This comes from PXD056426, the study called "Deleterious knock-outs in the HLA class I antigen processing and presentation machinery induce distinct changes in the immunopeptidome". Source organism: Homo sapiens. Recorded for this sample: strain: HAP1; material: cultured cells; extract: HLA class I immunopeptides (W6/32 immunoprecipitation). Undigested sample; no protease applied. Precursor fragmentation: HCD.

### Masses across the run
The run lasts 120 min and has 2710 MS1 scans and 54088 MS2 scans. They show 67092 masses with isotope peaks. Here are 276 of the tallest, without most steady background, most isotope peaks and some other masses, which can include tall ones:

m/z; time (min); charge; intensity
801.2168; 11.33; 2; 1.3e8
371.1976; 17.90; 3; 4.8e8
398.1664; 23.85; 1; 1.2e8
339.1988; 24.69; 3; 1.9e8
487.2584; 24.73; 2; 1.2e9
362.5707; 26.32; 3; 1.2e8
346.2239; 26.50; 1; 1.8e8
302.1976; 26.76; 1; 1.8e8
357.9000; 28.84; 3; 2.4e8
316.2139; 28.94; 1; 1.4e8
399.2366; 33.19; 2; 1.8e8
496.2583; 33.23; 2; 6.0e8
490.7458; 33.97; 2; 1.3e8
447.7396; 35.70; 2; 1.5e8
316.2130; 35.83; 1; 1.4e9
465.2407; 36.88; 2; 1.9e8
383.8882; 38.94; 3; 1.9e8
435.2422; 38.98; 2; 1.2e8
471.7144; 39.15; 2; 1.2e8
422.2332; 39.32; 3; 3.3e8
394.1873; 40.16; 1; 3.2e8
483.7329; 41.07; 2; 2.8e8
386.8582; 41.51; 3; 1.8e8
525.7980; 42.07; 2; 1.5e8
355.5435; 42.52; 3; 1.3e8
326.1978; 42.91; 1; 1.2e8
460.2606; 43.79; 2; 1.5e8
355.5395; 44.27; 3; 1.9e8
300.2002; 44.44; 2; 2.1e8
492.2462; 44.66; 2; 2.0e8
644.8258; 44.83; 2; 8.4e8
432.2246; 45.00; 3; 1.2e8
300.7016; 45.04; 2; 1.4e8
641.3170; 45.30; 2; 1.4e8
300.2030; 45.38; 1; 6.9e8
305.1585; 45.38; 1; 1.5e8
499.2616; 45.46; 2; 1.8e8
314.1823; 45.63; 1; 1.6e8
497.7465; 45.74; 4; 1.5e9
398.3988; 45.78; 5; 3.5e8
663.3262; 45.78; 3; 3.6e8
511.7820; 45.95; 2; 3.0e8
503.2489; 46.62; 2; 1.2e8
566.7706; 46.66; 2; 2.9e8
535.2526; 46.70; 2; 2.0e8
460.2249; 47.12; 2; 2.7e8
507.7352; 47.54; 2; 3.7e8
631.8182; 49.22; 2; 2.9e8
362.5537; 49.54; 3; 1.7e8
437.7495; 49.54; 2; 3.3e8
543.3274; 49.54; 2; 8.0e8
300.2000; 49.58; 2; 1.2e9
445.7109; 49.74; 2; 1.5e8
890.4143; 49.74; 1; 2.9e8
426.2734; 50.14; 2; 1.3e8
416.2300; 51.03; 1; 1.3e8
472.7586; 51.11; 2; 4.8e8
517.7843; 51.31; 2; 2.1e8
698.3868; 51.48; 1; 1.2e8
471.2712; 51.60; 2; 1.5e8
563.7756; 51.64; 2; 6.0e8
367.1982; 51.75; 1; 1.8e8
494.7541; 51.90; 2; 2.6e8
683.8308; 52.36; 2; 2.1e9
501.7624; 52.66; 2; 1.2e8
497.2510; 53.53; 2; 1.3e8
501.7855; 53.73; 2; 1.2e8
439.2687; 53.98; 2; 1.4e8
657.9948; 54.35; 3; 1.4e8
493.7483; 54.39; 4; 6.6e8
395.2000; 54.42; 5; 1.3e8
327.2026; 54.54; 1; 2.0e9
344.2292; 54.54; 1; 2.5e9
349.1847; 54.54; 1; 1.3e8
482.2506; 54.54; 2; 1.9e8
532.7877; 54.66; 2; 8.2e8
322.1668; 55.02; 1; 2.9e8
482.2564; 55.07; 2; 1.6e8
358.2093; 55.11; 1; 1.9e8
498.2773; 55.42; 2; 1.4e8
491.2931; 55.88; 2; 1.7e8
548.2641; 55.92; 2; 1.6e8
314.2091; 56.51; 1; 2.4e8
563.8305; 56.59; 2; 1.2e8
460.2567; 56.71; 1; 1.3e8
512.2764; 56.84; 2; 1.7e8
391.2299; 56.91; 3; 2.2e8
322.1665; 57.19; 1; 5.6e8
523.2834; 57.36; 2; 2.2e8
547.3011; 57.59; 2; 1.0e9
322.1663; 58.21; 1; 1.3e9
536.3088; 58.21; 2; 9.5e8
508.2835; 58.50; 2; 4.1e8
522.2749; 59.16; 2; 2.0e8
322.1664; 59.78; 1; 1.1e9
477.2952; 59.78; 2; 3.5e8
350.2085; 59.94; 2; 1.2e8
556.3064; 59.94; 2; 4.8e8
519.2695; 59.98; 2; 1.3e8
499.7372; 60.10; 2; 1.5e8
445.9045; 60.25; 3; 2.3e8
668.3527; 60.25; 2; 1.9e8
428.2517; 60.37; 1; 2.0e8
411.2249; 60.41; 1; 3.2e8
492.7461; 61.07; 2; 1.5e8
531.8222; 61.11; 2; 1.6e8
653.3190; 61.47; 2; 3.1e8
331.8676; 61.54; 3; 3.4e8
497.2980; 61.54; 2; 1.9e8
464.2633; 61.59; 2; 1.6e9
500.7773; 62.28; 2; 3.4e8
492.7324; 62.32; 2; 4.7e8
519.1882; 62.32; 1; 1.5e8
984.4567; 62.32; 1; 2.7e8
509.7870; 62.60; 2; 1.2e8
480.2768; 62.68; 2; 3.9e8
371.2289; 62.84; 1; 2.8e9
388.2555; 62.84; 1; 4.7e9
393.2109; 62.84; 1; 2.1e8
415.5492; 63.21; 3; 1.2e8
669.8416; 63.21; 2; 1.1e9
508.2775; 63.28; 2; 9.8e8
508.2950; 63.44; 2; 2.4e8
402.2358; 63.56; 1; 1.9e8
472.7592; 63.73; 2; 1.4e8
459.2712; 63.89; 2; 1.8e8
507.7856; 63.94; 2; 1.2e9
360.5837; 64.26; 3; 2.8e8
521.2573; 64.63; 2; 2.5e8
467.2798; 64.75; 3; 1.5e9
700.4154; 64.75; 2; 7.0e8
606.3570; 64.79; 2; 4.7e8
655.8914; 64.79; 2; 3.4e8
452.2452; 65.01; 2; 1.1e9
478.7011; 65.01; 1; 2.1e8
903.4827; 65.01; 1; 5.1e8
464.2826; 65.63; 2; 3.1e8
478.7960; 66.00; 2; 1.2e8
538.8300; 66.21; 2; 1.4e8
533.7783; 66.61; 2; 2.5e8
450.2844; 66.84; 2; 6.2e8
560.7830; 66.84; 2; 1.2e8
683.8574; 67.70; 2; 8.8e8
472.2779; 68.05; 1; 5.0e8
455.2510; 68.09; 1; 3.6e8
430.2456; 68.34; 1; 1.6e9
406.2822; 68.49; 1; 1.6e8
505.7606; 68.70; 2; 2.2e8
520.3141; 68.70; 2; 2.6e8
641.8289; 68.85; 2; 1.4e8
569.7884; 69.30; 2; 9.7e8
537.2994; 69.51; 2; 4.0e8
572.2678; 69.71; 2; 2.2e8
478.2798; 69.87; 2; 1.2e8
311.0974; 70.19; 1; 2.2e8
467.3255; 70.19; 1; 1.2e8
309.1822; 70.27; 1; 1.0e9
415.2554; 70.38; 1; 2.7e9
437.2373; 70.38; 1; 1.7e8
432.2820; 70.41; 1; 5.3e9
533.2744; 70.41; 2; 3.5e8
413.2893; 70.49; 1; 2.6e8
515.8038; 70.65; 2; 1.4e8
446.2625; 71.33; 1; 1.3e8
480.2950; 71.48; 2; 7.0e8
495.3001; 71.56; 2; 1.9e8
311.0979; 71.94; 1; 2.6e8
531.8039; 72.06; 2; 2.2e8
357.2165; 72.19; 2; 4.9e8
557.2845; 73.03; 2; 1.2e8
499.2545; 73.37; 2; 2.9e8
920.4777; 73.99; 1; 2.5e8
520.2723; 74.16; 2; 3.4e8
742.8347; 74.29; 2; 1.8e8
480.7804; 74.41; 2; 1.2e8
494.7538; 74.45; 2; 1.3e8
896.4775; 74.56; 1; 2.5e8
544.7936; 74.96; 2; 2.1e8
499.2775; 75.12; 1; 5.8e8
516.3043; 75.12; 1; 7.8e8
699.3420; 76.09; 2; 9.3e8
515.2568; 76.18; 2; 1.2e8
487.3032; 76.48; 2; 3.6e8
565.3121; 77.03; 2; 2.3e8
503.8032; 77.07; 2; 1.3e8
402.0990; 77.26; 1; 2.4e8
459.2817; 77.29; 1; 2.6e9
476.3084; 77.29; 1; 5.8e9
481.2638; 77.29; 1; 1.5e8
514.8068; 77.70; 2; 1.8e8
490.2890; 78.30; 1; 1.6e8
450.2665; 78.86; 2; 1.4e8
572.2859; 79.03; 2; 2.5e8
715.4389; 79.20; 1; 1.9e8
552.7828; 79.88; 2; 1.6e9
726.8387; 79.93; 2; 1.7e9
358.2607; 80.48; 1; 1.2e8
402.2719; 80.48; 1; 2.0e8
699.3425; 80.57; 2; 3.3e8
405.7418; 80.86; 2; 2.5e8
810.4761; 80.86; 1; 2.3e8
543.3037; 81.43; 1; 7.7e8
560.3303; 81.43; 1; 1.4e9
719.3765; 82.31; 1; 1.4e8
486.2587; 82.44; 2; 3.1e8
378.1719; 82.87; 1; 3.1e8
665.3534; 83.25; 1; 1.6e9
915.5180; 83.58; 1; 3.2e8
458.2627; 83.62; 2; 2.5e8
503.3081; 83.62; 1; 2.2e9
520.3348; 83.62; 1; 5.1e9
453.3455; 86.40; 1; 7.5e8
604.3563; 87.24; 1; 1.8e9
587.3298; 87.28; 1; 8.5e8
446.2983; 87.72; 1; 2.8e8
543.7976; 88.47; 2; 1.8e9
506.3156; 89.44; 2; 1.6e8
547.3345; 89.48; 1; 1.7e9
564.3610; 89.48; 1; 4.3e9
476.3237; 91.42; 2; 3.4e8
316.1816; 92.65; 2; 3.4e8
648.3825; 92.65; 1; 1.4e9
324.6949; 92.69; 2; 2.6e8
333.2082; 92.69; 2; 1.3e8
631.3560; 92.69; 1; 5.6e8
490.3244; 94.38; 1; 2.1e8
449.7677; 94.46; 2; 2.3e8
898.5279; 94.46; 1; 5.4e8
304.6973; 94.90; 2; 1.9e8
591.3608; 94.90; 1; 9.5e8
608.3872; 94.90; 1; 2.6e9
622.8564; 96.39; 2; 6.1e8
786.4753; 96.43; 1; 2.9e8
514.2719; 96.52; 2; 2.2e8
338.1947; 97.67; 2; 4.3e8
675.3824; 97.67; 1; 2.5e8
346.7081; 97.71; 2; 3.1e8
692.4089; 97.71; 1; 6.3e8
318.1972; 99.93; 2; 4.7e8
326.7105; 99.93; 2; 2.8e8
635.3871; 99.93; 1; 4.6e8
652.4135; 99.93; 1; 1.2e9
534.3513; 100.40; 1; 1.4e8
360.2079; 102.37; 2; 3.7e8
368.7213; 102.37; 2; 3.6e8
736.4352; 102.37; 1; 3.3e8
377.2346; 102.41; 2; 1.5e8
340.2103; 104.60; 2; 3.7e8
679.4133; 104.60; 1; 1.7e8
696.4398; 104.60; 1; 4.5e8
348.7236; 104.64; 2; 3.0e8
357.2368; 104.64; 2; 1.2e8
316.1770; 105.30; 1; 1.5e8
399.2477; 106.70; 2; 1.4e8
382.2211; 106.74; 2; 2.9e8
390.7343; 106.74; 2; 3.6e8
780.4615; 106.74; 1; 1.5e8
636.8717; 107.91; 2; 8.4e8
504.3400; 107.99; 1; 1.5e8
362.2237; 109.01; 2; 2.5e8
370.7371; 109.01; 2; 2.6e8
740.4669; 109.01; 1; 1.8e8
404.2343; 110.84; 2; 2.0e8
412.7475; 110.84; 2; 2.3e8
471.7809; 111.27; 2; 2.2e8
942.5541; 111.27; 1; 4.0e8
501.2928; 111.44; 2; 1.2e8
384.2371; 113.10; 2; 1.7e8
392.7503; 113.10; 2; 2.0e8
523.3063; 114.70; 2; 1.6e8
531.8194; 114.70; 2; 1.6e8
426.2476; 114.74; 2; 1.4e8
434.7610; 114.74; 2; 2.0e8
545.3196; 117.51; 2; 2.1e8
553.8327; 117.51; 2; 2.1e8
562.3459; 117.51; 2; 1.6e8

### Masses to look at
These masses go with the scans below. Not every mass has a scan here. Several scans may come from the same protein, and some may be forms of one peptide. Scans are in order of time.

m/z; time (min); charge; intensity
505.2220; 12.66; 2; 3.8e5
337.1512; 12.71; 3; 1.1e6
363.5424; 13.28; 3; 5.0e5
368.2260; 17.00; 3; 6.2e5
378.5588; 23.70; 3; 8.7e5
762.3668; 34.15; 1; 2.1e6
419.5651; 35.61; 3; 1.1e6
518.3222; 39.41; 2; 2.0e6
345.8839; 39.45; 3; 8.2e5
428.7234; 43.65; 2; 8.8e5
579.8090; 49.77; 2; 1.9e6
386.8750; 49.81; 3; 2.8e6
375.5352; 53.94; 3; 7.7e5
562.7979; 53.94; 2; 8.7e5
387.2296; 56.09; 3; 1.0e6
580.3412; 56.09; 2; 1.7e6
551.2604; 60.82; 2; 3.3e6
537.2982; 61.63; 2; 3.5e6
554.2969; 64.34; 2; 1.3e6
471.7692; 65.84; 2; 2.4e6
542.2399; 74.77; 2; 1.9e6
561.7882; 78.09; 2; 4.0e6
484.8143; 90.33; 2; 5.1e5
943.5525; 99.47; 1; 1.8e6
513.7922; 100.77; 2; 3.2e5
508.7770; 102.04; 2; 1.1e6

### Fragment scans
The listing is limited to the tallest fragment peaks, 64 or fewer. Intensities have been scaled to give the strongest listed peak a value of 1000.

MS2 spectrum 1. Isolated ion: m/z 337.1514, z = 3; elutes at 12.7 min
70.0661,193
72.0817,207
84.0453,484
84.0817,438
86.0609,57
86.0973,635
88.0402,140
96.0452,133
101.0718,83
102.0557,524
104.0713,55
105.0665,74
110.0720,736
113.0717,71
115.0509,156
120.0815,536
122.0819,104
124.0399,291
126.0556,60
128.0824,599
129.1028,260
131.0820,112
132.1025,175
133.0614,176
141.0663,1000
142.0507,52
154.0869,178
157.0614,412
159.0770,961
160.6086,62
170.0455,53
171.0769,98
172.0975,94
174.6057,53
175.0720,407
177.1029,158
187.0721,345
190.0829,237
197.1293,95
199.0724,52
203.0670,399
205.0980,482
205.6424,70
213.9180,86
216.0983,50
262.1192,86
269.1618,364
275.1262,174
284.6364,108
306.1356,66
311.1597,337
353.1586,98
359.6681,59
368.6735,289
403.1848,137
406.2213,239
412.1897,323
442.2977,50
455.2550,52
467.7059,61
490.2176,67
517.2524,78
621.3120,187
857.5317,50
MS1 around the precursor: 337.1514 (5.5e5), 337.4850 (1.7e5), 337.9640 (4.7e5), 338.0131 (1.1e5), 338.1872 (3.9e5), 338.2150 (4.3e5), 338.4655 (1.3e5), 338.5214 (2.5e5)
First choice: GESDSQHHL - 99%
Peaks accounted for: [(132.1025, "y1"), (269.1618, "y2"), (406.2213, "y3"), (621.3120, "y5"), (311.1597, "y5^2+"), (368.6735, "y6^2+"), (412.1897, "y7^2+"), (187.0721, "b2"), (517.2524, "y4-NH3"), (359.6681, "y6-H2O^2+"), (403.1848, "y7-H2O^2+"), (467.7059, "y8-H2O^2+"), (159.0770, "a2"), (353.1586, "internal SQH"), (490.2176, "internal SQHH"), (84.0453, "E-H2O immonium"), (86.0973, "L/I immonium"), (88.0402, "D immonium"), (101.0718, "Q immonium"), (102.0557, "E immonium"), (110.0720, "H immonium")]

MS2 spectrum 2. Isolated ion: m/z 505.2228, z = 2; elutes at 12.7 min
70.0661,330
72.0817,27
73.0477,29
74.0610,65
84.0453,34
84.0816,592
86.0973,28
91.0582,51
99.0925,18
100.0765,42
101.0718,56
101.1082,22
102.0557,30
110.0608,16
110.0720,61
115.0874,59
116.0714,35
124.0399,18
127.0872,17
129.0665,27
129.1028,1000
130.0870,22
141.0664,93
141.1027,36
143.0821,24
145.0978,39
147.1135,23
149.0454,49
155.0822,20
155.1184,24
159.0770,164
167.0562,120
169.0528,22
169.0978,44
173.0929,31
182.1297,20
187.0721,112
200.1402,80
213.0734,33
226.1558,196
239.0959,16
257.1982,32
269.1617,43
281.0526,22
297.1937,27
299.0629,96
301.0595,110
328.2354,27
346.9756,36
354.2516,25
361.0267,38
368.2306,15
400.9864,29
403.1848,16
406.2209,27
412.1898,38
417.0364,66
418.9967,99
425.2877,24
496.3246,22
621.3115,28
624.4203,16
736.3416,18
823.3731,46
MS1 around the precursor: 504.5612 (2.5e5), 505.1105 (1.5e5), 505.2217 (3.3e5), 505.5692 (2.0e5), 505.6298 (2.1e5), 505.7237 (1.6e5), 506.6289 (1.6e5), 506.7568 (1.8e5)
Same neutral mass as scan 1, at another charge and at about the same time. Recurring here: scan 1's b2, y2, y3, y5 and y7^2+.
First choice: GESDSQHHL - 90%
Peaks accounted for: [(269.1617, "y2"), (406.2209, "y3"), (621.3115, "y5"), (736.3416, "y6"), (823.3731, "y7"), (412.1898, "y7^2+"), (187.0721, "b2"), (403.1848, "y7-H2O^2+"), (159.0770, "a2"), (84.0453, "E-H2O immonium"), (86.0973, "L/I immonium"), (101.0718, "Q immonium"), (102.0557, "E immonium"), (110.0720, "H immonium")]

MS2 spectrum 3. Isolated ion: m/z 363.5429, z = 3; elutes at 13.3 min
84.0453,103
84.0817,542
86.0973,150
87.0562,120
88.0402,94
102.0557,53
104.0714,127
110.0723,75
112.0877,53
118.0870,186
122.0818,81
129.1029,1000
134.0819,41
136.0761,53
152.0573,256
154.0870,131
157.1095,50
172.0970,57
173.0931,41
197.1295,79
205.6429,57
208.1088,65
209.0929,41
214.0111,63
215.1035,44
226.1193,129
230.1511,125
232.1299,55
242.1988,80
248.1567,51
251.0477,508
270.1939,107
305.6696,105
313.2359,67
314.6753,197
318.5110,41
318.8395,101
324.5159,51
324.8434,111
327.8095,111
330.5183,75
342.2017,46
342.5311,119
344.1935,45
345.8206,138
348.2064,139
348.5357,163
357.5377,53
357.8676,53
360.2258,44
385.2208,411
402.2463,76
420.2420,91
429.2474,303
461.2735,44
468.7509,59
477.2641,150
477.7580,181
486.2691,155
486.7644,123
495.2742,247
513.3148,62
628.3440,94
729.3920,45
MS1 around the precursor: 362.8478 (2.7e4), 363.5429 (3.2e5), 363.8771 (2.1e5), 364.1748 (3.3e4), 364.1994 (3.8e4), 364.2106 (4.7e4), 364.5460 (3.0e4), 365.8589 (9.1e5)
First choice: RIDKDTKNV - 99%
Peaks accounted for: [(118.0870, "y1"), (232.1299, "y2"), (360.2258, "y3"), (461.2735, "y4"), (270.1939, "b2"), (385.2208, "b3"), (513.3148, "b4"), (628.3440, "b5"), (314.6753, "b5^2+"), (729.3920, "b6"), (429.2474, "b7^2+"), (486.2691, "b8^2+"), (215.1035, "y2-NH3"), (248.1567, "b4-H2O^2+"), (305.6696, "b5-H2O^2+"), (420.2420, "b7-H2O^2+"), (477.2641, "b8-H2O^2+"), (477.7580, "b8-NH3^2+"), (242.1988, "a2"), (357.5377, "parent-H2O^3+"), (357.8676, "parent-NH3^3+"), (344.1935, "internal TKN"), (84.0817, "K-NH3 immonium"), (86.0973, "L/I immonium"), (87.0562, "N immonium"), (88.0402, "D immonium"), (112.0877, "R-NH3 immonium")]

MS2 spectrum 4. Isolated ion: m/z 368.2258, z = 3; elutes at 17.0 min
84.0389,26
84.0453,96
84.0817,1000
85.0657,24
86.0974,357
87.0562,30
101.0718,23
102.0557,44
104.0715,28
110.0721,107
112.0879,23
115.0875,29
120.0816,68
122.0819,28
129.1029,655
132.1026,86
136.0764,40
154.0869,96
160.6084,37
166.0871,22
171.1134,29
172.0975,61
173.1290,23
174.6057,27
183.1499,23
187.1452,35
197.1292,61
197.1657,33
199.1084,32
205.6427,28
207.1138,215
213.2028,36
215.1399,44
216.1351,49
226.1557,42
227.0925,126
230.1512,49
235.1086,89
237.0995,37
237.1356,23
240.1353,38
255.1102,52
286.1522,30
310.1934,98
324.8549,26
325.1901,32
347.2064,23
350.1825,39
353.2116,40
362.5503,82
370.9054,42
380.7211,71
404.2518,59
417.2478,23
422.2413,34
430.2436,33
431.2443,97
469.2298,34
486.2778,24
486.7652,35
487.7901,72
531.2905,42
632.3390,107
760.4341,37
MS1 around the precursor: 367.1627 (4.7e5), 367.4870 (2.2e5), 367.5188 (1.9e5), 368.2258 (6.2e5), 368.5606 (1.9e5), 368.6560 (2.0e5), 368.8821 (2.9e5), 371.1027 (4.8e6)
First choice: KLTKTNERL - 99%
Peaks accounted for: [(132.1026, "y1"), (417.2478, "y3"), (531.2905, "y4"), (632.3390, "y5"), (760.4341, "y6"), (380.7211, "y6^2+"), (431.2443, "y7^2+"), (487.7901, "y8^2+"), (422.2413, "y7-H2O^2+"), (362.5503, "parent-NH3^3+"), (84.0453, "E-H2O immonium"), (84.0817, "K-NH3 immonium"), (86.0974, "L/I immonium"), (87.0562, "N immonium"), (102.0557, "E immonium"), (112.0879, "R-NH3 immonium")]

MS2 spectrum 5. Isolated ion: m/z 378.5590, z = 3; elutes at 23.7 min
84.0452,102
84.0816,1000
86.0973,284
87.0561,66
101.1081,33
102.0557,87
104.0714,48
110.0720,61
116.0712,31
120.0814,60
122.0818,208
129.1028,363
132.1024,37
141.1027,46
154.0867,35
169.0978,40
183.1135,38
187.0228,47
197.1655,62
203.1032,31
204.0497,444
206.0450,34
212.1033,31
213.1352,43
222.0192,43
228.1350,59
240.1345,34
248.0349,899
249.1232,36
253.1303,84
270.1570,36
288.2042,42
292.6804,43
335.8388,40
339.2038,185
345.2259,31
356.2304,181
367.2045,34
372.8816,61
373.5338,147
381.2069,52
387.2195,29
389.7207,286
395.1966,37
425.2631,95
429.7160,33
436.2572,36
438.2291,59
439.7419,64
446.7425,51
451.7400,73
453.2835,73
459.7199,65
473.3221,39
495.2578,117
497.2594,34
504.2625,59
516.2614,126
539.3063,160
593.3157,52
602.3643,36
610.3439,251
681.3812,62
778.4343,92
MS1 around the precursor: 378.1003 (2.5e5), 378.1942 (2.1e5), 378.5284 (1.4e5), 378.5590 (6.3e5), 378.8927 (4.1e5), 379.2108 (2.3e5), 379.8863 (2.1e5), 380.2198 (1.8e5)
First choice: KLNPAANHRL - 99%
Peaks accounted for: [(132.1024, "y1"), (288.2042, "y2"), (425.2631, "y3"), (213.1352, "y3^2+"), (539.3063, "y4"), (270.1570, "y4^2+"), (610.3439, "y5"), (681.3812, "y6"), (778.4343, "y7"), (389.7207, "y7^2+"), (446.7425, "y8^2+"), (356.2304, "b3"), (453.2835, "b4"), (593.3157, "y5-NH3"), (381.2069, "y7-NH3^2+"), (438.2291, "y8-NH3^2+"), (339.2038, "b3-NH3"), (436.2572, "b4-NH3"), (101.1081, "a1"), (372.8816, "parent-NH3^3+"), (240.1345, "internal PAA"), (84.0816, "K-NH3 immonium"), (86.0973, "L/I immonium"), (87.0561, "N immonium"), (110.0720, "H immonium")]

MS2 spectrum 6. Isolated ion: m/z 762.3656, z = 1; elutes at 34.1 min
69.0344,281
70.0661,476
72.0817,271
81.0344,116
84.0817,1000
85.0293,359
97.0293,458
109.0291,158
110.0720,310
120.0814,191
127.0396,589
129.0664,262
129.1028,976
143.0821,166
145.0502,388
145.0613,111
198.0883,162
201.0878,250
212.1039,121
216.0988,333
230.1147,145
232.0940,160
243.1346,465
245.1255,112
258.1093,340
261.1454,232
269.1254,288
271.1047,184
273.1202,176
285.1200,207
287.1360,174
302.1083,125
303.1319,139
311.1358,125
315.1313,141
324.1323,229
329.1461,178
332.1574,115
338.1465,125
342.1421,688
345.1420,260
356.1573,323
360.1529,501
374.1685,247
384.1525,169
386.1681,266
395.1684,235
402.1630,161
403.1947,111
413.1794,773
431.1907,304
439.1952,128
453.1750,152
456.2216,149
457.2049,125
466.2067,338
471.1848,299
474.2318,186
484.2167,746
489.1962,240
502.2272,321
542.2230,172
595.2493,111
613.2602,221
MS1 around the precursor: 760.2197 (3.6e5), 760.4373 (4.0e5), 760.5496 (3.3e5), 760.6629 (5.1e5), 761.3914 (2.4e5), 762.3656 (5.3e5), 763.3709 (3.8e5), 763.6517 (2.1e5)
First choice: AASGSGAEL - 99%
Peaks accounted for: [(261.1454, "y2"), (143.0821, "b2"), (230.1147, "b3"), (287.1360, "b4"), (374.1685, "b5"), (431.1907, "b6"), (502.2272, "b7"), (243.1346, "y2-H2O"), (269.1254, "b4-H2O"), (356.1573, "b5-H2O"), (413.1794, "b6-H2O"), (484.2167, "b7-H2O"), (613.2602, "b8-H2O"), (403.1947, "a6"), (474.2318, "a7"), (198.0883, "internal ASG-H2O"), (216.0988, "internal ASG"), (232.0940, "internal SGS"), (258.1093, "internal GAE"), (273.1202, "internal GSGA"), (303.1319, "internal ASGS"), (345.1420, "internal SGAE")]

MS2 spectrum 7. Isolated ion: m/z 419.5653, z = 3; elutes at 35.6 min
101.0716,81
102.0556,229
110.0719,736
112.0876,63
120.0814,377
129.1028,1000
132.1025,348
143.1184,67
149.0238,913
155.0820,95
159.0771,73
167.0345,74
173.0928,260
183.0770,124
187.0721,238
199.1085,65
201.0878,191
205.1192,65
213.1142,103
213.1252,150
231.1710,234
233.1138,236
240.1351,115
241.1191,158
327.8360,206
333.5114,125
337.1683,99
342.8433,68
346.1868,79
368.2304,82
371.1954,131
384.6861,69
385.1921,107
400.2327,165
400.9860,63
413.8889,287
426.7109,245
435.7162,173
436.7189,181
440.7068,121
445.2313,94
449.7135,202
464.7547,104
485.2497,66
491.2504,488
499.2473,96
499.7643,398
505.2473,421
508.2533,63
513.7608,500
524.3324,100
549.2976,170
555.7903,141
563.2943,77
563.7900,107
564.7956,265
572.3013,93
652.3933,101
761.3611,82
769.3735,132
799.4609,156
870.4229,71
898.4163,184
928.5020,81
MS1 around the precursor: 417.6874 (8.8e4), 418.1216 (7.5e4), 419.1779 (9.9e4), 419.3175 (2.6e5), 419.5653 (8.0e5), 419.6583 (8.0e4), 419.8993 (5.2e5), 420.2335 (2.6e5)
First choice: KEAEFQRHVL - 99%
Peaks accounted for: [(132.1025, "y1"), (231.1710, "y2"), (368.2304, "y3"), (524.3324, "y4"), (652.3933, "y5"), (799.4609, "y6"), (400.2327, "y6^2+"), (928.5020, "y7"), (464.7547, "y7^2+"), (564.7956, "y9^2+"), (445.2313, "b7^2+"), (513.7608, "b8^2+"), (563.2943, "b9^2+"), (555.7903, "y9-H2O^2+"), (240.1351, "b2-H2O"), (241.1191, "b2-NH3"), (436.7189, "b7-NH3^2+"), (505.2473, "b8-NH3^2+"), (413.8889, "parent-NH3^3+"), (101.0716, "Q immonium"), (102.0556, "E immonium"), (110.0719, "H immonium"), (112.0876, "R-NH3 immonium"), (120.0814, "F immonium")]

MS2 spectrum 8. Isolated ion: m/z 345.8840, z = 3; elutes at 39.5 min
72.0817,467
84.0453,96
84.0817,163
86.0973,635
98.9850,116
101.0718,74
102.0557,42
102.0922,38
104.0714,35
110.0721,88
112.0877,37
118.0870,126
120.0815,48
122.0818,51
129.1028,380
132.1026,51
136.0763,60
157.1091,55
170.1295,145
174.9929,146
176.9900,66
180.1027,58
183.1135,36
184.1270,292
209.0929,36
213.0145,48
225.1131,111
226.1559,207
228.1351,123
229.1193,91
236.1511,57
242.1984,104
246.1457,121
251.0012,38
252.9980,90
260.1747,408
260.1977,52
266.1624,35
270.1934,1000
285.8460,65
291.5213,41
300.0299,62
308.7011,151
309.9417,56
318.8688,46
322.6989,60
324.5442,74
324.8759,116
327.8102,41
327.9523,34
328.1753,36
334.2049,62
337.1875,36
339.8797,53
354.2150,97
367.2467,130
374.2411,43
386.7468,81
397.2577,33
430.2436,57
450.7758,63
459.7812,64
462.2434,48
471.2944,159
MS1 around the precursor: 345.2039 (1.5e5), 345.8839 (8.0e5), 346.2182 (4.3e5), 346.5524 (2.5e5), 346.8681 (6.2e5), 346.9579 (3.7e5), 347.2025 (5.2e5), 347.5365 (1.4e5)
First choice: RLPPTPKQV - 99%
Peaks accounted for: [(118.0870, "y1"), (246.1457, "y2"), (374.2411, "y3"), (471.2944, "y4"), (236.1511, "y4^2+"), (270.1934, "b2"), (367.2467, "b3"), (184.1270, "b3^2+"), (459.7812, "b8^2+"), (228.1351, "y2-H2O"), (229.1193, "y2-NH3"), (322.6989, "b6-H2O^2+"), (386.7468, "b7-H2O^2+"), (450.7758, "b8-H2O^2+"), (242.1984, "a2"), (339.8797, "parent-H2O^3+"), (226.1559, "internal PK"), (354.2150, "internal PKQ"), (72.0817, "V immonium"), (84.0453, "Q-NH3 immonium"), (84.0817, "K-NH3 immonium"), (86.0973, "L/I immonium"), (101.0718, "Q immonium"), (112.0877, "R-NH3 immonium")]

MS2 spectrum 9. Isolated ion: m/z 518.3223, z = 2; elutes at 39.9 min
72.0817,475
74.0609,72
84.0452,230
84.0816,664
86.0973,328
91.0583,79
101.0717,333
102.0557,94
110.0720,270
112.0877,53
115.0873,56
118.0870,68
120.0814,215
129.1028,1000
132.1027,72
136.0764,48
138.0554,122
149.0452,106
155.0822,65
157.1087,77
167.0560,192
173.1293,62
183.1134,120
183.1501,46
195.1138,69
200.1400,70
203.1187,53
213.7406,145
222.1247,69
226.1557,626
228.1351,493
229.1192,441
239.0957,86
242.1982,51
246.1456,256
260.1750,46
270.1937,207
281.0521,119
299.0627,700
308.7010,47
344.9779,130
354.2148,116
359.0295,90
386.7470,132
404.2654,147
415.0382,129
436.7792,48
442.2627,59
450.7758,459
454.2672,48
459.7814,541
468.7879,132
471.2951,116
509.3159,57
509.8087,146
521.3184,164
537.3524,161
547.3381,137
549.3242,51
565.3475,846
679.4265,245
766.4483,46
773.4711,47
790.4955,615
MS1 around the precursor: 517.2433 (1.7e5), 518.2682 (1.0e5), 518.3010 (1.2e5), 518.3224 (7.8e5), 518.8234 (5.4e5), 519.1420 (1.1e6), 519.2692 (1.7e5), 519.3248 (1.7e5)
Same neutral mass as scan 8, in a different charge state and at about the same time. Recurring here: that scan's b2, b8^2+, y1, y2 and y4.
First choice: RLPPTPKQV - 99%
Peaks accounted for: [(118.0870, "y1"), (246.1456, "y2"), (471.2951, "y4"), (766.4483, "y7"), (270.1937, "b2"), (565.3475, "b5"), (790.4955, "b7"), (459.7814, "b8^2+"), (228.1351, "y2-H2O"), (229.1192, "y2-NH3"), (454.2672, "y4-NH3"), (547.3381, "b5-H2O"), (773.4711, "b7-NH3"), (386.7470, "b7-H2O^2+"), (450.7758, "b8-H2O^2+"), (242.1982, "a2"), (537.3524, "a5"), (509.3159, "parent-H2O^2+"), (509.8087, "parent-NH3^2+"), (354.2148, "internal PKQ"), (72.0817, "V immonium"), (74.0609, "T immonium"), (84.0452, "Q-NH3 immonium"), (84.0816, "K-NH3 immonium"), (86.0973, "L/I immonium"), (101.0717, "Q immonium"), (112.0877, "R-NH3 immonium")]

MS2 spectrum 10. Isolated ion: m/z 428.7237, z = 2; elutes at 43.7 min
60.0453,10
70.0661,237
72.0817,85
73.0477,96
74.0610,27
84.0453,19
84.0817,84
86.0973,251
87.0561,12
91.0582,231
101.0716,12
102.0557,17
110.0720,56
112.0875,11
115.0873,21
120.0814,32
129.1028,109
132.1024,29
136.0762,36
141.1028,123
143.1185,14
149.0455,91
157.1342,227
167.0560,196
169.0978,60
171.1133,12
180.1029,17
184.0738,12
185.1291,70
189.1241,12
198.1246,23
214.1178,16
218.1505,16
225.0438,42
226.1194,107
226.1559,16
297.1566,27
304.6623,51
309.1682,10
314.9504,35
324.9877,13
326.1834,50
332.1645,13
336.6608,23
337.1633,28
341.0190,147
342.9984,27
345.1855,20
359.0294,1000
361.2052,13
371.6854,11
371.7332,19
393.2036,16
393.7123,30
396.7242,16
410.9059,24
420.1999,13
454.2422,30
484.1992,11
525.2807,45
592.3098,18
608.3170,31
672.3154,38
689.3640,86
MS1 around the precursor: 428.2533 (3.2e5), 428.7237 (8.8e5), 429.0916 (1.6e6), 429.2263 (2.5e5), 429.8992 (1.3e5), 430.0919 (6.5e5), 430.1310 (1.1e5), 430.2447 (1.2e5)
First choice: ALM(+15.99)AGAHGL - 99%
Peaks accounted for: [(132.1024, "y1"), (189.1241, "y2"), (326.1834, "y3"), (454.2422, "y5"), (525.2807, "y6"), (672.3154, "y7"), (336.6608, "y7^2+"), (393.2036, "y8^2+"), (185.1291, "b2"), (332.1645, "b3"), (171.1133, "y2-H2O"), (608.3170, "y7-CH4SO"), (304.6623, "y7-CH4SO^2+"), (361.2052, "y8-CH4SO^2+"), (157.1342, "a2"), (396.7242, "parent-CH4SO^2+"), (337.1633, "internal AGAH"), (86.0973, "L/I immonium"), (110.0720, "H immonium")]

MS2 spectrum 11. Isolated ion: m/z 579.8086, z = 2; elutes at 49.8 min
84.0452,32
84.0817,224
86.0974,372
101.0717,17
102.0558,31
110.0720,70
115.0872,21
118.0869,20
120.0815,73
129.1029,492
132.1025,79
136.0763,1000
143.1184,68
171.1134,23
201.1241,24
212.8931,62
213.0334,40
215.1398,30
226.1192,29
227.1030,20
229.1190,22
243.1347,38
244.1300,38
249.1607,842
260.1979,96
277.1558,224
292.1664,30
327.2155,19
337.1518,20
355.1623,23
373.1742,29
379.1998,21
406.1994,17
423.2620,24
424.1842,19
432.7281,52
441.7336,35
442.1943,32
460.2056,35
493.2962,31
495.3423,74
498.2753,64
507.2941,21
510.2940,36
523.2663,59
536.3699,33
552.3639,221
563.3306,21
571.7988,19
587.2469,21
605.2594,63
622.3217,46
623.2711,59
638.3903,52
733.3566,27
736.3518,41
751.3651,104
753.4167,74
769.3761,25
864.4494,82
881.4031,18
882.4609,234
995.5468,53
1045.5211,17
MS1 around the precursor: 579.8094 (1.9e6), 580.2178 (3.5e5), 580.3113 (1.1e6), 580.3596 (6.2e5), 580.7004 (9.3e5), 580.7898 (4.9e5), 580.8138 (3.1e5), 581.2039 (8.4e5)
First choice: YLEDKSYKL - 99%
Peaks accounted for: [(132.1025, "y1"), (260.1979, "y2"), (423.2620, "y3"), (510.2940, "y4"), (638.3903, "y5"), (753.4167, "y6"), (882.4609, "y7"), (441.7336, "y7^2+"), (995.5468, "y8"), (498.2753, "y8^2+"), (277.1558, "b2"), (406.1994, "b3"), (736.3518, "b6"), (864.4494, "y7-H2O"), (432.7281, "y7-H2O^2+"), (881.4031, "b7-H2O"), (249.1607, "a2"), (215.1398, "internal LE-CO"), (243.1347, "internal LE"), (244.1300, "internal DK"), (292.1664, "internal YK"), (355.1623, "internal EDK-H2O"), (373.1742, "internal EDK"), (379.1998, "internal KSY"), (460.2056, "internal EDKS"), (507.2941, "internal KSYK"), (84.0452, "E-H2O immonium"), (84.0817, "K-NH3 immonium"), (86.0974, "L/I immonium"), (102.0558, "E immonium"), (136.0763, "Y immonium")]

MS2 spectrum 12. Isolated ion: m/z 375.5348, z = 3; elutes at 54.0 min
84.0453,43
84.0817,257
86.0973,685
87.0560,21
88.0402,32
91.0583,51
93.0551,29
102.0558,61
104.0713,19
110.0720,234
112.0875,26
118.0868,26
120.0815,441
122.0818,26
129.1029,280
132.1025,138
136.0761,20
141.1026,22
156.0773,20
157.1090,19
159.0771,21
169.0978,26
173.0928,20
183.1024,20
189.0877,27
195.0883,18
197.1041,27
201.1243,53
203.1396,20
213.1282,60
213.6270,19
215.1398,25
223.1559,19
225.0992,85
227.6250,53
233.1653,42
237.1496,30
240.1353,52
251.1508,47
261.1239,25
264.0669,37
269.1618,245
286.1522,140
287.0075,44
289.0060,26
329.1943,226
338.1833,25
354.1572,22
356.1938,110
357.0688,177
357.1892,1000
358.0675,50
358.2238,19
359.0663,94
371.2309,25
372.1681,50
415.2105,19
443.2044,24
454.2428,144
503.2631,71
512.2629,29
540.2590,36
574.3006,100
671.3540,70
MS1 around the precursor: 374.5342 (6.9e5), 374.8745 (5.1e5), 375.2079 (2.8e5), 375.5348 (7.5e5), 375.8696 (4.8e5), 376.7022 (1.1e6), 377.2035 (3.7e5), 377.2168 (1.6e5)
First choice: REAPPAFSHL - 99%
Peaks accounted for: [(132.1025, "y1"), (269.1618, "y2"), (356.1938, "y3"), (503.2631, "y4"), (574.3006, "y5"), (671.3540, "y6"), (286.1522, "b2"), (357.1892, "b3"), (454.2428, "b4"), (227.6250, "b4^2+"), (251.1508, "y2-H2O"), (338.1833, "y3-H2O"), (329.1943, "a3"), (141.1026, "internal AP-CO"), (169.0978, "internal AP"), (197.1041, "internal SH-CO"), (225.0992, "internal SH"), (354.1572, "internal FSH-H2O"), (372.1681, "internal FSH"), (443.2044, "internal AFSH"), (540.2590, "internal PAFSH"), (84.0453, "E-H2O immonium"), (86.0973, "L/I immonium"), (102.0558, "E immonium"), (110.0720, "H immonium"), (112.0875, "R-NH3 immonium"), (120.0815, "F immonium")]

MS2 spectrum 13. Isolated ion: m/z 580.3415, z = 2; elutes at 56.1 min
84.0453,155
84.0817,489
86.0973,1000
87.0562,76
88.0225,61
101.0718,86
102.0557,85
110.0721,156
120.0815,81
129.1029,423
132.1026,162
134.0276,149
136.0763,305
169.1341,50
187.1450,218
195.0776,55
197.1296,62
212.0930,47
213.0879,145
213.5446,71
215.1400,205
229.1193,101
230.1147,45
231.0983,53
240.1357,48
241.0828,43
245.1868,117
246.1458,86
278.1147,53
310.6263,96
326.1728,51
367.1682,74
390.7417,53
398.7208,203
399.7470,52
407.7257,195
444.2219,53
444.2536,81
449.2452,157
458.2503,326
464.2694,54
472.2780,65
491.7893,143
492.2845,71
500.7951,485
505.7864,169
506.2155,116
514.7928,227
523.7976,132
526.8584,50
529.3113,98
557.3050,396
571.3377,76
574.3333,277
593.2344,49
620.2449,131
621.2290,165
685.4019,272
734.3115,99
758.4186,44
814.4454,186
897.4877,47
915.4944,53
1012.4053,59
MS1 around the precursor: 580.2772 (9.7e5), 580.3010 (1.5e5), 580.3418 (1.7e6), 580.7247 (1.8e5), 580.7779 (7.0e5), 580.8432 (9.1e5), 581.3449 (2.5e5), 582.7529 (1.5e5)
First choice: RESALKETLL - 99%
Peaks accounted for: [(132.1026, "y1"), (245.1868, "y2"), (444.2219, "b4"), (557.3050, "b5"), (685.4019, "b6"), (814.4454, "b7"), (407.7257, "b7^2+"), (915.4944, "b8"), (458.2503, "b8^2+"), (514.7928, "b9^2+"), (398.7208, "b7-H2O^2+"), (897.4877, "b8-H2O"), (449.2452, "b8-H2O^2+"), (505.7864, "b9-H2O^2+"), (529.3113, "a5"), (571.3377, "parent-H2O^2+"), (472.2780, "internal LKET"), (84.0453, "E-H2O immonium"), (84.0817, "K-NH3 immonium"), (86.0973, "L/I immonium"), (102.0557, "E immonium")]

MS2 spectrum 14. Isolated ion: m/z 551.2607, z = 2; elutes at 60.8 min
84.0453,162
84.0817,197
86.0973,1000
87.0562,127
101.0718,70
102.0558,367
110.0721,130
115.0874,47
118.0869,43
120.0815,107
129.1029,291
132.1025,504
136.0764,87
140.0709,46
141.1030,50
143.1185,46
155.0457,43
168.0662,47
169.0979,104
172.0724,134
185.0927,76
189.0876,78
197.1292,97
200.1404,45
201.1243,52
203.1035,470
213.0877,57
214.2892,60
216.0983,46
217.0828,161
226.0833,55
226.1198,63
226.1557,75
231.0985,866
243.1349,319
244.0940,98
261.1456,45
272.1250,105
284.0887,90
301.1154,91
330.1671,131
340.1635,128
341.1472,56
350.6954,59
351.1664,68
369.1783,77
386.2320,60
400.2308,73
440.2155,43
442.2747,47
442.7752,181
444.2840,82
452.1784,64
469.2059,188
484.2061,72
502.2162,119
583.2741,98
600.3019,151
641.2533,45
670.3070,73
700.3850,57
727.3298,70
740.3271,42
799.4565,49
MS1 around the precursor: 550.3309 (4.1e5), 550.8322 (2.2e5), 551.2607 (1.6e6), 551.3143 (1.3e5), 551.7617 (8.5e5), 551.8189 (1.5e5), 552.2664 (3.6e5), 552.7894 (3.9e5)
First choice: TEVGDPAGNEL - 99%
Peaks accounted for: [(132.1025, "y1"), (261.1456, "y2"), (600.3019, "y6"), (231.0985, "b2"), (330.1671, "b3"), (502.2162, "b5"), (670.3070, "b7"), (727.3298, "b8"), (243.1349, "y2-H2O"), (583.2741, "y6-NH3"), (213.0877, "b2-H2O"), (369.1783, "b4-H2O"), (484.2061, "b5-H2O"), (203.1035, "a2"), (141.1030, "internal PA-CO"), (169.0979, "internal PA"), (172.0724, "internal GN"), (216.0983, "internal NE-CO"), (226.0833, "internal NE-H2O"), (226.1198, "internal PAG"), (244.0940, "internal NE"), (272.1250, "internal VGD"), (301.1154, "internal GNE"), (340.1635, "internal PAGN"), (341.1472, "internal GDPA"), (469.2059, "internal PAGNE"), (84.0453, "E-H2O immonium"), (86.0973, "L/I immonium"), (87.0562, "N immonium"), (102.0558, "E immonium")]

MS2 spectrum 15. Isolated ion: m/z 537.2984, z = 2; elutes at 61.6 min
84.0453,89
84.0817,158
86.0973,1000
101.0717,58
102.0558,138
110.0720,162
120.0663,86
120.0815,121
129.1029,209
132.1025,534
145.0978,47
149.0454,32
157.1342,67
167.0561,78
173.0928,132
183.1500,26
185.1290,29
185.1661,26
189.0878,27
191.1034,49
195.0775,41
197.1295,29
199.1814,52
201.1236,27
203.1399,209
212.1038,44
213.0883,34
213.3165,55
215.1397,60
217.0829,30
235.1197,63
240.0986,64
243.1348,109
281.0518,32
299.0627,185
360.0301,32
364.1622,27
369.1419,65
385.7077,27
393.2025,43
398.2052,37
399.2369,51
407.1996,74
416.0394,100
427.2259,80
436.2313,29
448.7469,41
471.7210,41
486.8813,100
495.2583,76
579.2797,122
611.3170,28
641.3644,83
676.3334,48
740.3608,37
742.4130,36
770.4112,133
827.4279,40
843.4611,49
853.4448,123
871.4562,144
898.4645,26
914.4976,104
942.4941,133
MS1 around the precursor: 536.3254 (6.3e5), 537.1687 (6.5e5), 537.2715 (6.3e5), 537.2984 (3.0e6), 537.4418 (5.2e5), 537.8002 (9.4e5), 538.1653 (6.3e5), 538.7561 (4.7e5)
First choice: LERIEETAL - 99%
Peaks accounted for: [(132.1025, "y1"), (203.1399, "y2"), (243.1348, "b2"), (399.2369, "b3"), (641.3644, "b5"), (770.4112, "b6"), (385.7077, "b6^2+"), (871.4562, "b7"), (436.2313, "b7^2+"), (942.4941, "b8"), (185.1290, "y2-H2O"), (853.4448, "b7-H2O"), (427.2259, "b7-H2O^2+"), (215.1397, "a2"), (742.4130, "a6"), (843.4611, "a7"), (914.4976, "a8"), (145.0978, "internal TA-CO"), (173.0928, "internal TA"), (84.0453, "E-H2O immonium"), (86.0973, "L/I immonium"), (102.0558, "E immonium")]

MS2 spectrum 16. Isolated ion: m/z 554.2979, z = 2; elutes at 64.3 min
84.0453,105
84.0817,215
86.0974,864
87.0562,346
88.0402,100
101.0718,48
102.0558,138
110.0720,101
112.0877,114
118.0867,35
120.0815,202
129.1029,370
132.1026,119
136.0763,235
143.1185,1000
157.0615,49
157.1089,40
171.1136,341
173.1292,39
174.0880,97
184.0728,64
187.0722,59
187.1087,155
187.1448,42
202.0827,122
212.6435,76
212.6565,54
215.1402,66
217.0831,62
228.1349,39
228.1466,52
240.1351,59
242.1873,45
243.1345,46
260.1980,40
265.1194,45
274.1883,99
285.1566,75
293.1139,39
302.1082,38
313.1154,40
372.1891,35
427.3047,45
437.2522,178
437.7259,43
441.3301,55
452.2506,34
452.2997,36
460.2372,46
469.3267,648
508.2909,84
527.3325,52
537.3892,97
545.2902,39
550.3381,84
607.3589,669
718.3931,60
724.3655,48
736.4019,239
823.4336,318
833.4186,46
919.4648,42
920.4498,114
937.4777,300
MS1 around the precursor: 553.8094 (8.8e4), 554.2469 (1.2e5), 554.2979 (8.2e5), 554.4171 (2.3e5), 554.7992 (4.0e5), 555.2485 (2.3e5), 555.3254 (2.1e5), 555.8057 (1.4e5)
First choice: GLNSEGLYRV - 99%
Peaks accounted for: [(118.0867, "y1"), (274.1883, "y2"), (437.2522, "y3"), (550.3381, "y4"), (607.3589, "y5"), (736.4019, "y6"), (823.4336, "y7"), (937.4777, "y8"), (171.1136, "b2"), (285.1566, "b3"), (372.1891, "b4"), (718.3931, "y6-H2O"), (919.4648, "y8-H2O"), (920.4498, "y8-NH3"), (460.2372, "y8-H2O^2+"), (143.1185, "a2"), (545.2902, "parent-H2O^2+"), (174.0880, "internal NS-CO"), (184.0728, "internal NS-H2O"), (187.0722, "internal EG"), (202.0827, "internal NS"), (217.0831, "internal SE"), (228.1349, "internal LN"), (84.0453, "E-H2O immonium"), (86.0974, "L/I immonium"), (87.0562, "N immonium"), (102.0558, "E immonium"), (112.0877, "R-NH3 immonium"), (136.0763, "Y immonium")]

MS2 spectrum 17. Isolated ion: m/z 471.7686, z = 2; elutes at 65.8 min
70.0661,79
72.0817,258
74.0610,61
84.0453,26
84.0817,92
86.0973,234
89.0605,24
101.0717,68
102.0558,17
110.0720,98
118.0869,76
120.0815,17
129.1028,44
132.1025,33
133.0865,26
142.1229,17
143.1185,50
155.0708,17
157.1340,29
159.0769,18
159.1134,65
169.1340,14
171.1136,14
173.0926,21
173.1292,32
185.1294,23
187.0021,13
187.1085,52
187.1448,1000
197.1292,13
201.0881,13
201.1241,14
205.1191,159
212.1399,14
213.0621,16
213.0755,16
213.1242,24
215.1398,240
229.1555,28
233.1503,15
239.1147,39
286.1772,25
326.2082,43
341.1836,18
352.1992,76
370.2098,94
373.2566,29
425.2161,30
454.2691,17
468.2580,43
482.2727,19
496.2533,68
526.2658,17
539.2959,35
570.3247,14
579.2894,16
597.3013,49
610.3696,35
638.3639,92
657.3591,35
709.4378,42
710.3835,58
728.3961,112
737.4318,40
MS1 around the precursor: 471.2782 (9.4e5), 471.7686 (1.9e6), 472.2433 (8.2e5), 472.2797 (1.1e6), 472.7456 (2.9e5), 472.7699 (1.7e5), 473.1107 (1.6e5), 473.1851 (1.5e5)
First choice: TLASSLHTL - 99%
Peaks accounted for: [(132.1025, "y1"), (233.1503, "y2"), (370.2098, "y3"), (570.3247, "y5"), (657.3591, "y6"), (728.3961, "y7"), (215.1398, "b2"), (286.1772, "b3"), (710.3835, "b7"), (352.1992, "y3-H2O"), (197.1292, "b2-H2O"), (74.0610, "a1"), (187.1448, "a2"), (157.1340, "internal LA-CO"), (159.0769, "internal AS"), (173.1292, "internal SL-CO"), (185.1294, "internal LA"), (201.1241, "internal SL"), (239.1147, "internal HT"), (425.2161, "internal SSLH"), (86.0973, "L/I immonium"), (110.0720, "H immonium")]

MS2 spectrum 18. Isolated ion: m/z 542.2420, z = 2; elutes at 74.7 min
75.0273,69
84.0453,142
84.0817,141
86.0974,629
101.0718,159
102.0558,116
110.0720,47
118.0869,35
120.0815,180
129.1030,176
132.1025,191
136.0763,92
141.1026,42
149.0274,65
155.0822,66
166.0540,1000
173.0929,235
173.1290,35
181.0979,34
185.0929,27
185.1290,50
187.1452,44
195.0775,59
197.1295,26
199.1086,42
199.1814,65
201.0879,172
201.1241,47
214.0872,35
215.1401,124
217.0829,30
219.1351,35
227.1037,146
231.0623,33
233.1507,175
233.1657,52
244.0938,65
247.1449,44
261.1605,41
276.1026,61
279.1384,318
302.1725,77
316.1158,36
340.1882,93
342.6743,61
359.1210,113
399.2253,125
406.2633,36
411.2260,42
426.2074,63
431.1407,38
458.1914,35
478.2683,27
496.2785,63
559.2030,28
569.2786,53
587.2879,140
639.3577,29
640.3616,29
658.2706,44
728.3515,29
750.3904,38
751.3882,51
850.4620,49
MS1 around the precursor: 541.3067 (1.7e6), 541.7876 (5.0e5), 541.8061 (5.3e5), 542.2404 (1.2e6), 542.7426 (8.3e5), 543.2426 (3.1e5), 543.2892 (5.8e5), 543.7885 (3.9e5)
First choice: AEDDQVFLM(+15.99) - 99%
Peaks accounted for: [(166.0540, "y1"), (279.1384, "y2"), (426.2074, "y3"), (201.0879, "b2"), (316.1158, "b3"), (431.1407, "b4"), (559.2030, "b5"), (658.2706, "b6"), (215.1401, "y2-CH4SO"), (173.0929, "a2"), (231.0623, "internal DD"), (233.1657, "internal FL-CO"), (244.0938, "internal DQ"), (247.1449, "internal VF"), (261.1605, "internal FL"), (359.1210, "internal DDQ"), (458.1914, "internal DDQV"), (84.0453, "E-H2O immonium"), (86.0974, "L/I immonium"), (101.0718, "Q immonium"), (102.0558, "E immonium"), (120.0815, "F immonium")]

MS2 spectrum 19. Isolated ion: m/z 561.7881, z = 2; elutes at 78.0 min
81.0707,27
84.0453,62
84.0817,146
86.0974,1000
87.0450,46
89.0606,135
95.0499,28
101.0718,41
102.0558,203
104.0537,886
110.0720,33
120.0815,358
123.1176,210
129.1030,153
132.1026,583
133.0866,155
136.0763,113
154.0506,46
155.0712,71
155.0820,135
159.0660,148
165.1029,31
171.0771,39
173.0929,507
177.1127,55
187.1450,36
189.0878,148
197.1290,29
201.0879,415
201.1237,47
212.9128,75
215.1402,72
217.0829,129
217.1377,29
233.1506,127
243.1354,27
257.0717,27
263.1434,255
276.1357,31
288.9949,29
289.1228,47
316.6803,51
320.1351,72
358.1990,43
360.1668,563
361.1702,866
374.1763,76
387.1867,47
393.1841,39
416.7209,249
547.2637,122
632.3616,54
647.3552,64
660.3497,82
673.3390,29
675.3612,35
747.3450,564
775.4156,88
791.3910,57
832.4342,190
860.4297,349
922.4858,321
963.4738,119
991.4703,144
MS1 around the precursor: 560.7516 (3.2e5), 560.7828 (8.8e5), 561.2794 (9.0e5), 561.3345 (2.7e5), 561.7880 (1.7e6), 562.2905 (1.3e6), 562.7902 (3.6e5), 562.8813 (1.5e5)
First choice: AEFQRDIML - 99%
Peaks accounted for: [(132.1026, "y1"), (263.1434, "y2"), (647.3552, "y5"), (775.4156, "y6"), (922.4858, "y7"), (201.0879, "b2"), (747.3450, "b6"), (374.1763, "b6^2+"), (860.4297, "b7"), (991.4703, "b8"), (173.0929, "a2"), (832.4342, "a7"), (963.4738, "a8"), (276.1357, "internal FQ"), (547.2637, "internal FQRD"), (84.0453, "E-H2O immonium"), (86.0974, "L/I immonium"), (101.0718, "Q immonium"), (102.0558, "E immonium"), (104.0537, "M immonium"), (120.0815, "F immonium")]

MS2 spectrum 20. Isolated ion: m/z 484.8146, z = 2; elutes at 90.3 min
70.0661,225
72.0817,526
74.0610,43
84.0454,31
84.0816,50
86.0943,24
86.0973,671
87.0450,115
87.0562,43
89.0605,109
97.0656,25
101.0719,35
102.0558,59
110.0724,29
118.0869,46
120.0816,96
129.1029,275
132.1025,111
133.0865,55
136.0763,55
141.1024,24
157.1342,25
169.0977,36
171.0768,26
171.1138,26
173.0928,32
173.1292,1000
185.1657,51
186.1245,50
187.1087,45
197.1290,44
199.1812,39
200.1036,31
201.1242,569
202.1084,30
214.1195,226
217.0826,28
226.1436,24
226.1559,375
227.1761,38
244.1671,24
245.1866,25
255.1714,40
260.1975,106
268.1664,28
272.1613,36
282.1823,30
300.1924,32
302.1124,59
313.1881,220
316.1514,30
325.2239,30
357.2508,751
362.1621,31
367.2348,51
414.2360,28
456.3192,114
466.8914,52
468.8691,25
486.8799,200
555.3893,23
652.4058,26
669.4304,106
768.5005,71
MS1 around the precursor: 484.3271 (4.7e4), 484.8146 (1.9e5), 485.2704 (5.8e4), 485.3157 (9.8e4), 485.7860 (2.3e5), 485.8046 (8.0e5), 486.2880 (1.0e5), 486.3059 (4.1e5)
First choice: SLVNVVPKL - 99%
Peaks accounted for: [(132.1025, "y1"), (260.1975, "y2"), (357.2508, "y3"), (456.3192, "y4"), (555.3893, "y5"), (669.4304, "y6"), (768.5005, "y7"), (201.1242, "b2"), (300.1924, "b3"), (414.2360, "b4"), (652.4058, "y6-NH3"), (282.1823, "b3-H2O"), (173.1292, "a2"), (186.1245, "internal VN-CO"), (197.1290, "internal VP"), (214.1195, "internal VN"), (226.1559, "internal PK"), (313.1881, "internal VNV"), (325.2239, "internal VPK"), (70.0661, "P immonium"), (72.0817, "V immonium"), (84.0816, "K-NH3 immonium"), (86.0973, "L/I immonium"), (87.0562, "N immonium")]

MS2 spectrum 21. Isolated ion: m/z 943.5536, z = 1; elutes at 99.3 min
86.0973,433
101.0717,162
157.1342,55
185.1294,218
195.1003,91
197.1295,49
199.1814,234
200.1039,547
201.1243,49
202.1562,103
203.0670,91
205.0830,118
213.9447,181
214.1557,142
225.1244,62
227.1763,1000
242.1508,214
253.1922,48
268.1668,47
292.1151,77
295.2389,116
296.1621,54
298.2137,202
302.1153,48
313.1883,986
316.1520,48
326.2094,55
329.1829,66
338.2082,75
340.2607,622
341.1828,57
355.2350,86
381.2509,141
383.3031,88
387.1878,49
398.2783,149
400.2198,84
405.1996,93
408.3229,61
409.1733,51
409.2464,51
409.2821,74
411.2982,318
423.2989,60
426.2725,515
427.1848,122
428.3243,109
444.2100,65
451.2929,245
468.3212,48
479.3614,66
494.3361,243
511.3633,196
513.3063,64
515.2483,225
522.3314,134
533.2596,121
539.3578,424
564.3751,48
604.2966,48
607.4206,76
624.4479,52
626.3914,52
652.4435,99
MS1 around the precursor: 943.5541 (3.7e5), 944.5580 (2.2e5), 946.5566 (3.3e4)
First choice: LLLAQLSDA - 95%
Peaks accounted for: [(205.0830, "y2"), (292.1151, "y3"), (405.1996, "y4"), (533.2596, "y5"), (604.2966, "y6"), (227.1763, "b2"), (340.2607, "b3"), (411.2982, "b4"), (539.3578, "b5"), (652.4435, "b6"), (387.1878, "y4-H2O"), (515.2483, "y5-H2O"), (522.3314, "b5-NH3"), (199.1814, "a2"), (383.3031, "a4"), (511.3633, "a5"), (624.4479, "a6"), (298.2137, "internal LLA"), (313.1883, "internal LAQ"), (316.1520, "internal LSD"), (329.1829, "internal QLS"), (400.2198, "internal AQLS"), (426.2725, "internal LLAQ"), (444.2100, "internal QLSD"), (86.0973, "L/I immonium"), (101.0717, "Q immonium")]

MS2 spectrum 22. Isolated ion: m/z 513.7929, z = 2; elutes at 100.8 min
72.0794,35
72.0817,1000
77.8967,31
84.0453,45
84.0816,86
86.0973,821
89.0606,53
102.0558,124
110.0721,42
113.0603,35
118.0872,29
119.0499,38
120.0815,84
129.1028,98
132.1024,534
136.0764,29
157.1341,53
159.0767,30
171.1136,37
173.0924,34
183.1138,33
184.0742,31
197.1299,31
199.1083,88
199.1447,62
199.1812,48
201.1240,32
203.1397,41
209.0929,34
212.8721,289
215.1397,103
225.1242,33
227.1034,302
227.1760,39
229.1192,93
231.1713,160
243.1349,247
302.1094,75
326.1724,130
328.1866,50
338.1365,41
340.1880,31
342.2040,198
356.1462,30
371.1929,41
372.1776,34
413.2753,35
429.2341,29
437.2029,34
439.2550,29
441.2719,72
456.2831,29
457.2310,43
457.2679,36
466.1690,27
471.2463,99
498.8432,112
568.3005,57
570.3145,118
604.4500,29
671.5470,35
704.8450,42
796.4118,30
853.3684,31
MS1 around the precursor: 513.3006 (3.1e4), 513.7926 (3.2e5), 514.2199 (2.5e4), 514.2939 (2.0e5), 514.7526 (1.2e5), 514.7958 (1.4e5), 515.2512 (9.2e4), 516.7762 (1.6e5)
First choice: LEVVEPEVL - 99%
Peaks accounted for: [(132.1024, "y1"), (231.1713, "y2"), (457.2679, "y4"), (243.1349, "b2"), (342.2040, "b3"), (441.2719, "b4"), (570.3145, "b5"), (796.4118, "b7"), (439.2550, "y4-H2O"), (568.3005, "y5-H2O"), (225.1242, "b2-H2O"), (215.1397, "a2"), (413.2753, "a4"), (199.1083, "internal EP-CO"), (199.1447, "internal VV"), (201.1240, "internal EV-CO"), (209.0929, "internal EP-H2O"), (227.1034, "internal EP"), (229.1192, "internal EV"), (326.1724, "internal VEP"), (328.1866, "internal EVV"), (338.1365, "internal EPE-H2O"), (356.1462, "internal EPE"), (457.2310, "internal EVVE"), (72.0817, "V immonium"), (84.0453, "E-H2O immonium"), (86.0973, "L/I immonium"), (102.0558, "E immonium")]

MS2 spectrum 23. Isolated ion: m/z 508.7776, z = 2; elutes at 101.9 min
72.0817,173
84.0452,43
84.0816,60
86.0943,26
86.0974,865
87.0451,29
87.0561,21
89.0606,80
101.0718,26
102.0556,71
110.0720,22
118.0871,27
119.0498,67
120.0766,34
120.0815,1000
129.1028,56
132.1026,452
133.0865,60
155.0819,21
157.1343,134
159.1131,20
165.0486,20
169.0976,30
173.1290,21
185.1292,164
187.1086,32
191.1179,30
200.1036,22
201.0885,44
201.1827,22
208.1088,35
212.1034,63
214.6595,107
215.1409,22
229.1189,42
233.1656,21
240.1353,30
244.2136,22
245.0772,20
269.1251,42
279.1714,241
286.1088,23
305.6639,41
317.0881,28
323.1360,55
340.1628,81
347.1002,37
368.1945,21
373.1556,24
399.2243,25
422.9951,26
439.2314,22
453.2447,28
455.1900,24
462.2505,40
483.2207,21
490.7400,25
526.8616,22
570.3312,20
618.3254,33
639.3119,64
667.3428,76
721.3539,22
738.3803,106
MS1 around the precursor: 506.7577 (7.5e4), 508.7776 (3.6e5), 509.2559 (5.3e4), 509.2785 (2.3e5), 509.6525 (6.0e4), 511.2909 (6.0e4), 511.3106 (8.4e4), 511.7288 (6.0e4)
First choice: LAVDPNGAFL - 80%
Peaks accounted for: [(132.1026, "y1"), (279.1714, "y2"), (618.3254, "y6"), (185.1292, "b2"), (399.2243, "b4"), (667.3428, "b7"), (738.3803, "b8"), (721.3539, "b8-NH3"), (157.1343, "a2"), (212.1034, "internal PN"), (269.1251, "internal PNG"), (340.1628, "internal PNGA"), (72.0817, "V immonium"), (86.0974, "L/I immonium"), (87.0561, "N immonium"), (120.0815, "F immonium")]

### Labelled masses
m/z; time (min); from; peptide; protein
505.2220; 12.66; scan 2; GESDSQHHL; CRYBG3
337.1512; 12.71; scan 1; GESDSQHHL; CRYBG3
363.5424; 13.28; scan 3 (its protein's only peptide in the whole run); RIDKDTKNV; CFAP97 (rests on one peptide)
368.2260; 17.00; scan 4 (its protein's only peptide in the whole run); KLTKTNERL; ANKRD26 (rests on one peptide)
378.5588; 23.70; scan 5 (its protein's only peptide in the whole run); KLNPAANHRL; GDE1 (rests on one peptide)
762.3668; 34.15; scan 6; AASGSGAEL; FAM8A1
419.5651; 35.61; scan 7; KEAEFQRHVL; TICRR
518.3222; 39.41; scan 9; RLPPTPKQV; TICRR
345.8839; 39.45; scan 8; RLPPTPKQV; TICRR
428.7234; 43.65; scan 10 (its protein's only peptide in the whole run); ALM(+15.99)AGAHGL; SLC2A6 (rests on one peptide)
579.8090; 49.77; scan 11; YLEDKSYKL; ZDBF2
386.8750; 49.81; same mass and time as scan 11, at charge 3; YLEDKSYKL; ZDBF2
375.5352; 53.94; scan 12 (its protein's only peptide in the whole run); REAPPAFSHL; SERTAD2 (rests on one peptide)
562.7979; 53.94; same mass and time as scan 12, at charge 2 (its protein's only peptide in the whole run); REAPPAFSHL; SERTAD2 (rests on one peptide)
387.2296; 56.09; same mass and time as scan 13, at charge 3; RESALKETLL; BAZ1A
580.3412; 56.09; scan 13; RESALKETLL; BAZ1A
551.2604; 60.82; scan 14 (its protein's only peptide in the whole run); TEVGDPAGNEL; DUS3L (rests on one peptide)
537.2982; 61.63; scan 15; LERIEETAL; LRRC41
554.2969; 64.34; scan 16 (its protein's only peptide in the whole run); GLNSEGLYRV; CHN1 (rests on one peptide)
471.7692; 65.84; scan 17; TLASSLHTL; LRRC41
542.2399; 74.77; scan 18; AEDDQVFLM(+15.99); DYNC1LI1
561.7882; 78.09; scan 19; AEFQRDIML; BRD8
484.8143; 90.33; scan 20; SLVNVVPKL; CDK5
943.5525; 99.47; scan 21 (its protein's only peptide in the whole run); LLLAQLSDA; TMEM9B (rests on one peptide)
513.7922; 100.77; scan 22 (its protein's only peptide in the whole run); LEVVEPEVL; NBPF8 (or a close relative) (rests on one peptide)
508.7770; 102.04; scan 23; LAVDPNGAFL (uncertain); STRN4, if the peptide is right

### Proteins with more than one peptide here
- Scans 7, 8 and 9: 2 peptides of Treslin (TICRR, Q7Z2Z1). These scans cover residues 180-188 and 425-434 of its 1910 residues.
- Scans 15 and 17: 2 peptides of Leucine-rich repeat-containing protein 41 (LRRC41, Q15345). These scans cover residues 85-93 and 190-198 of its 812 residues.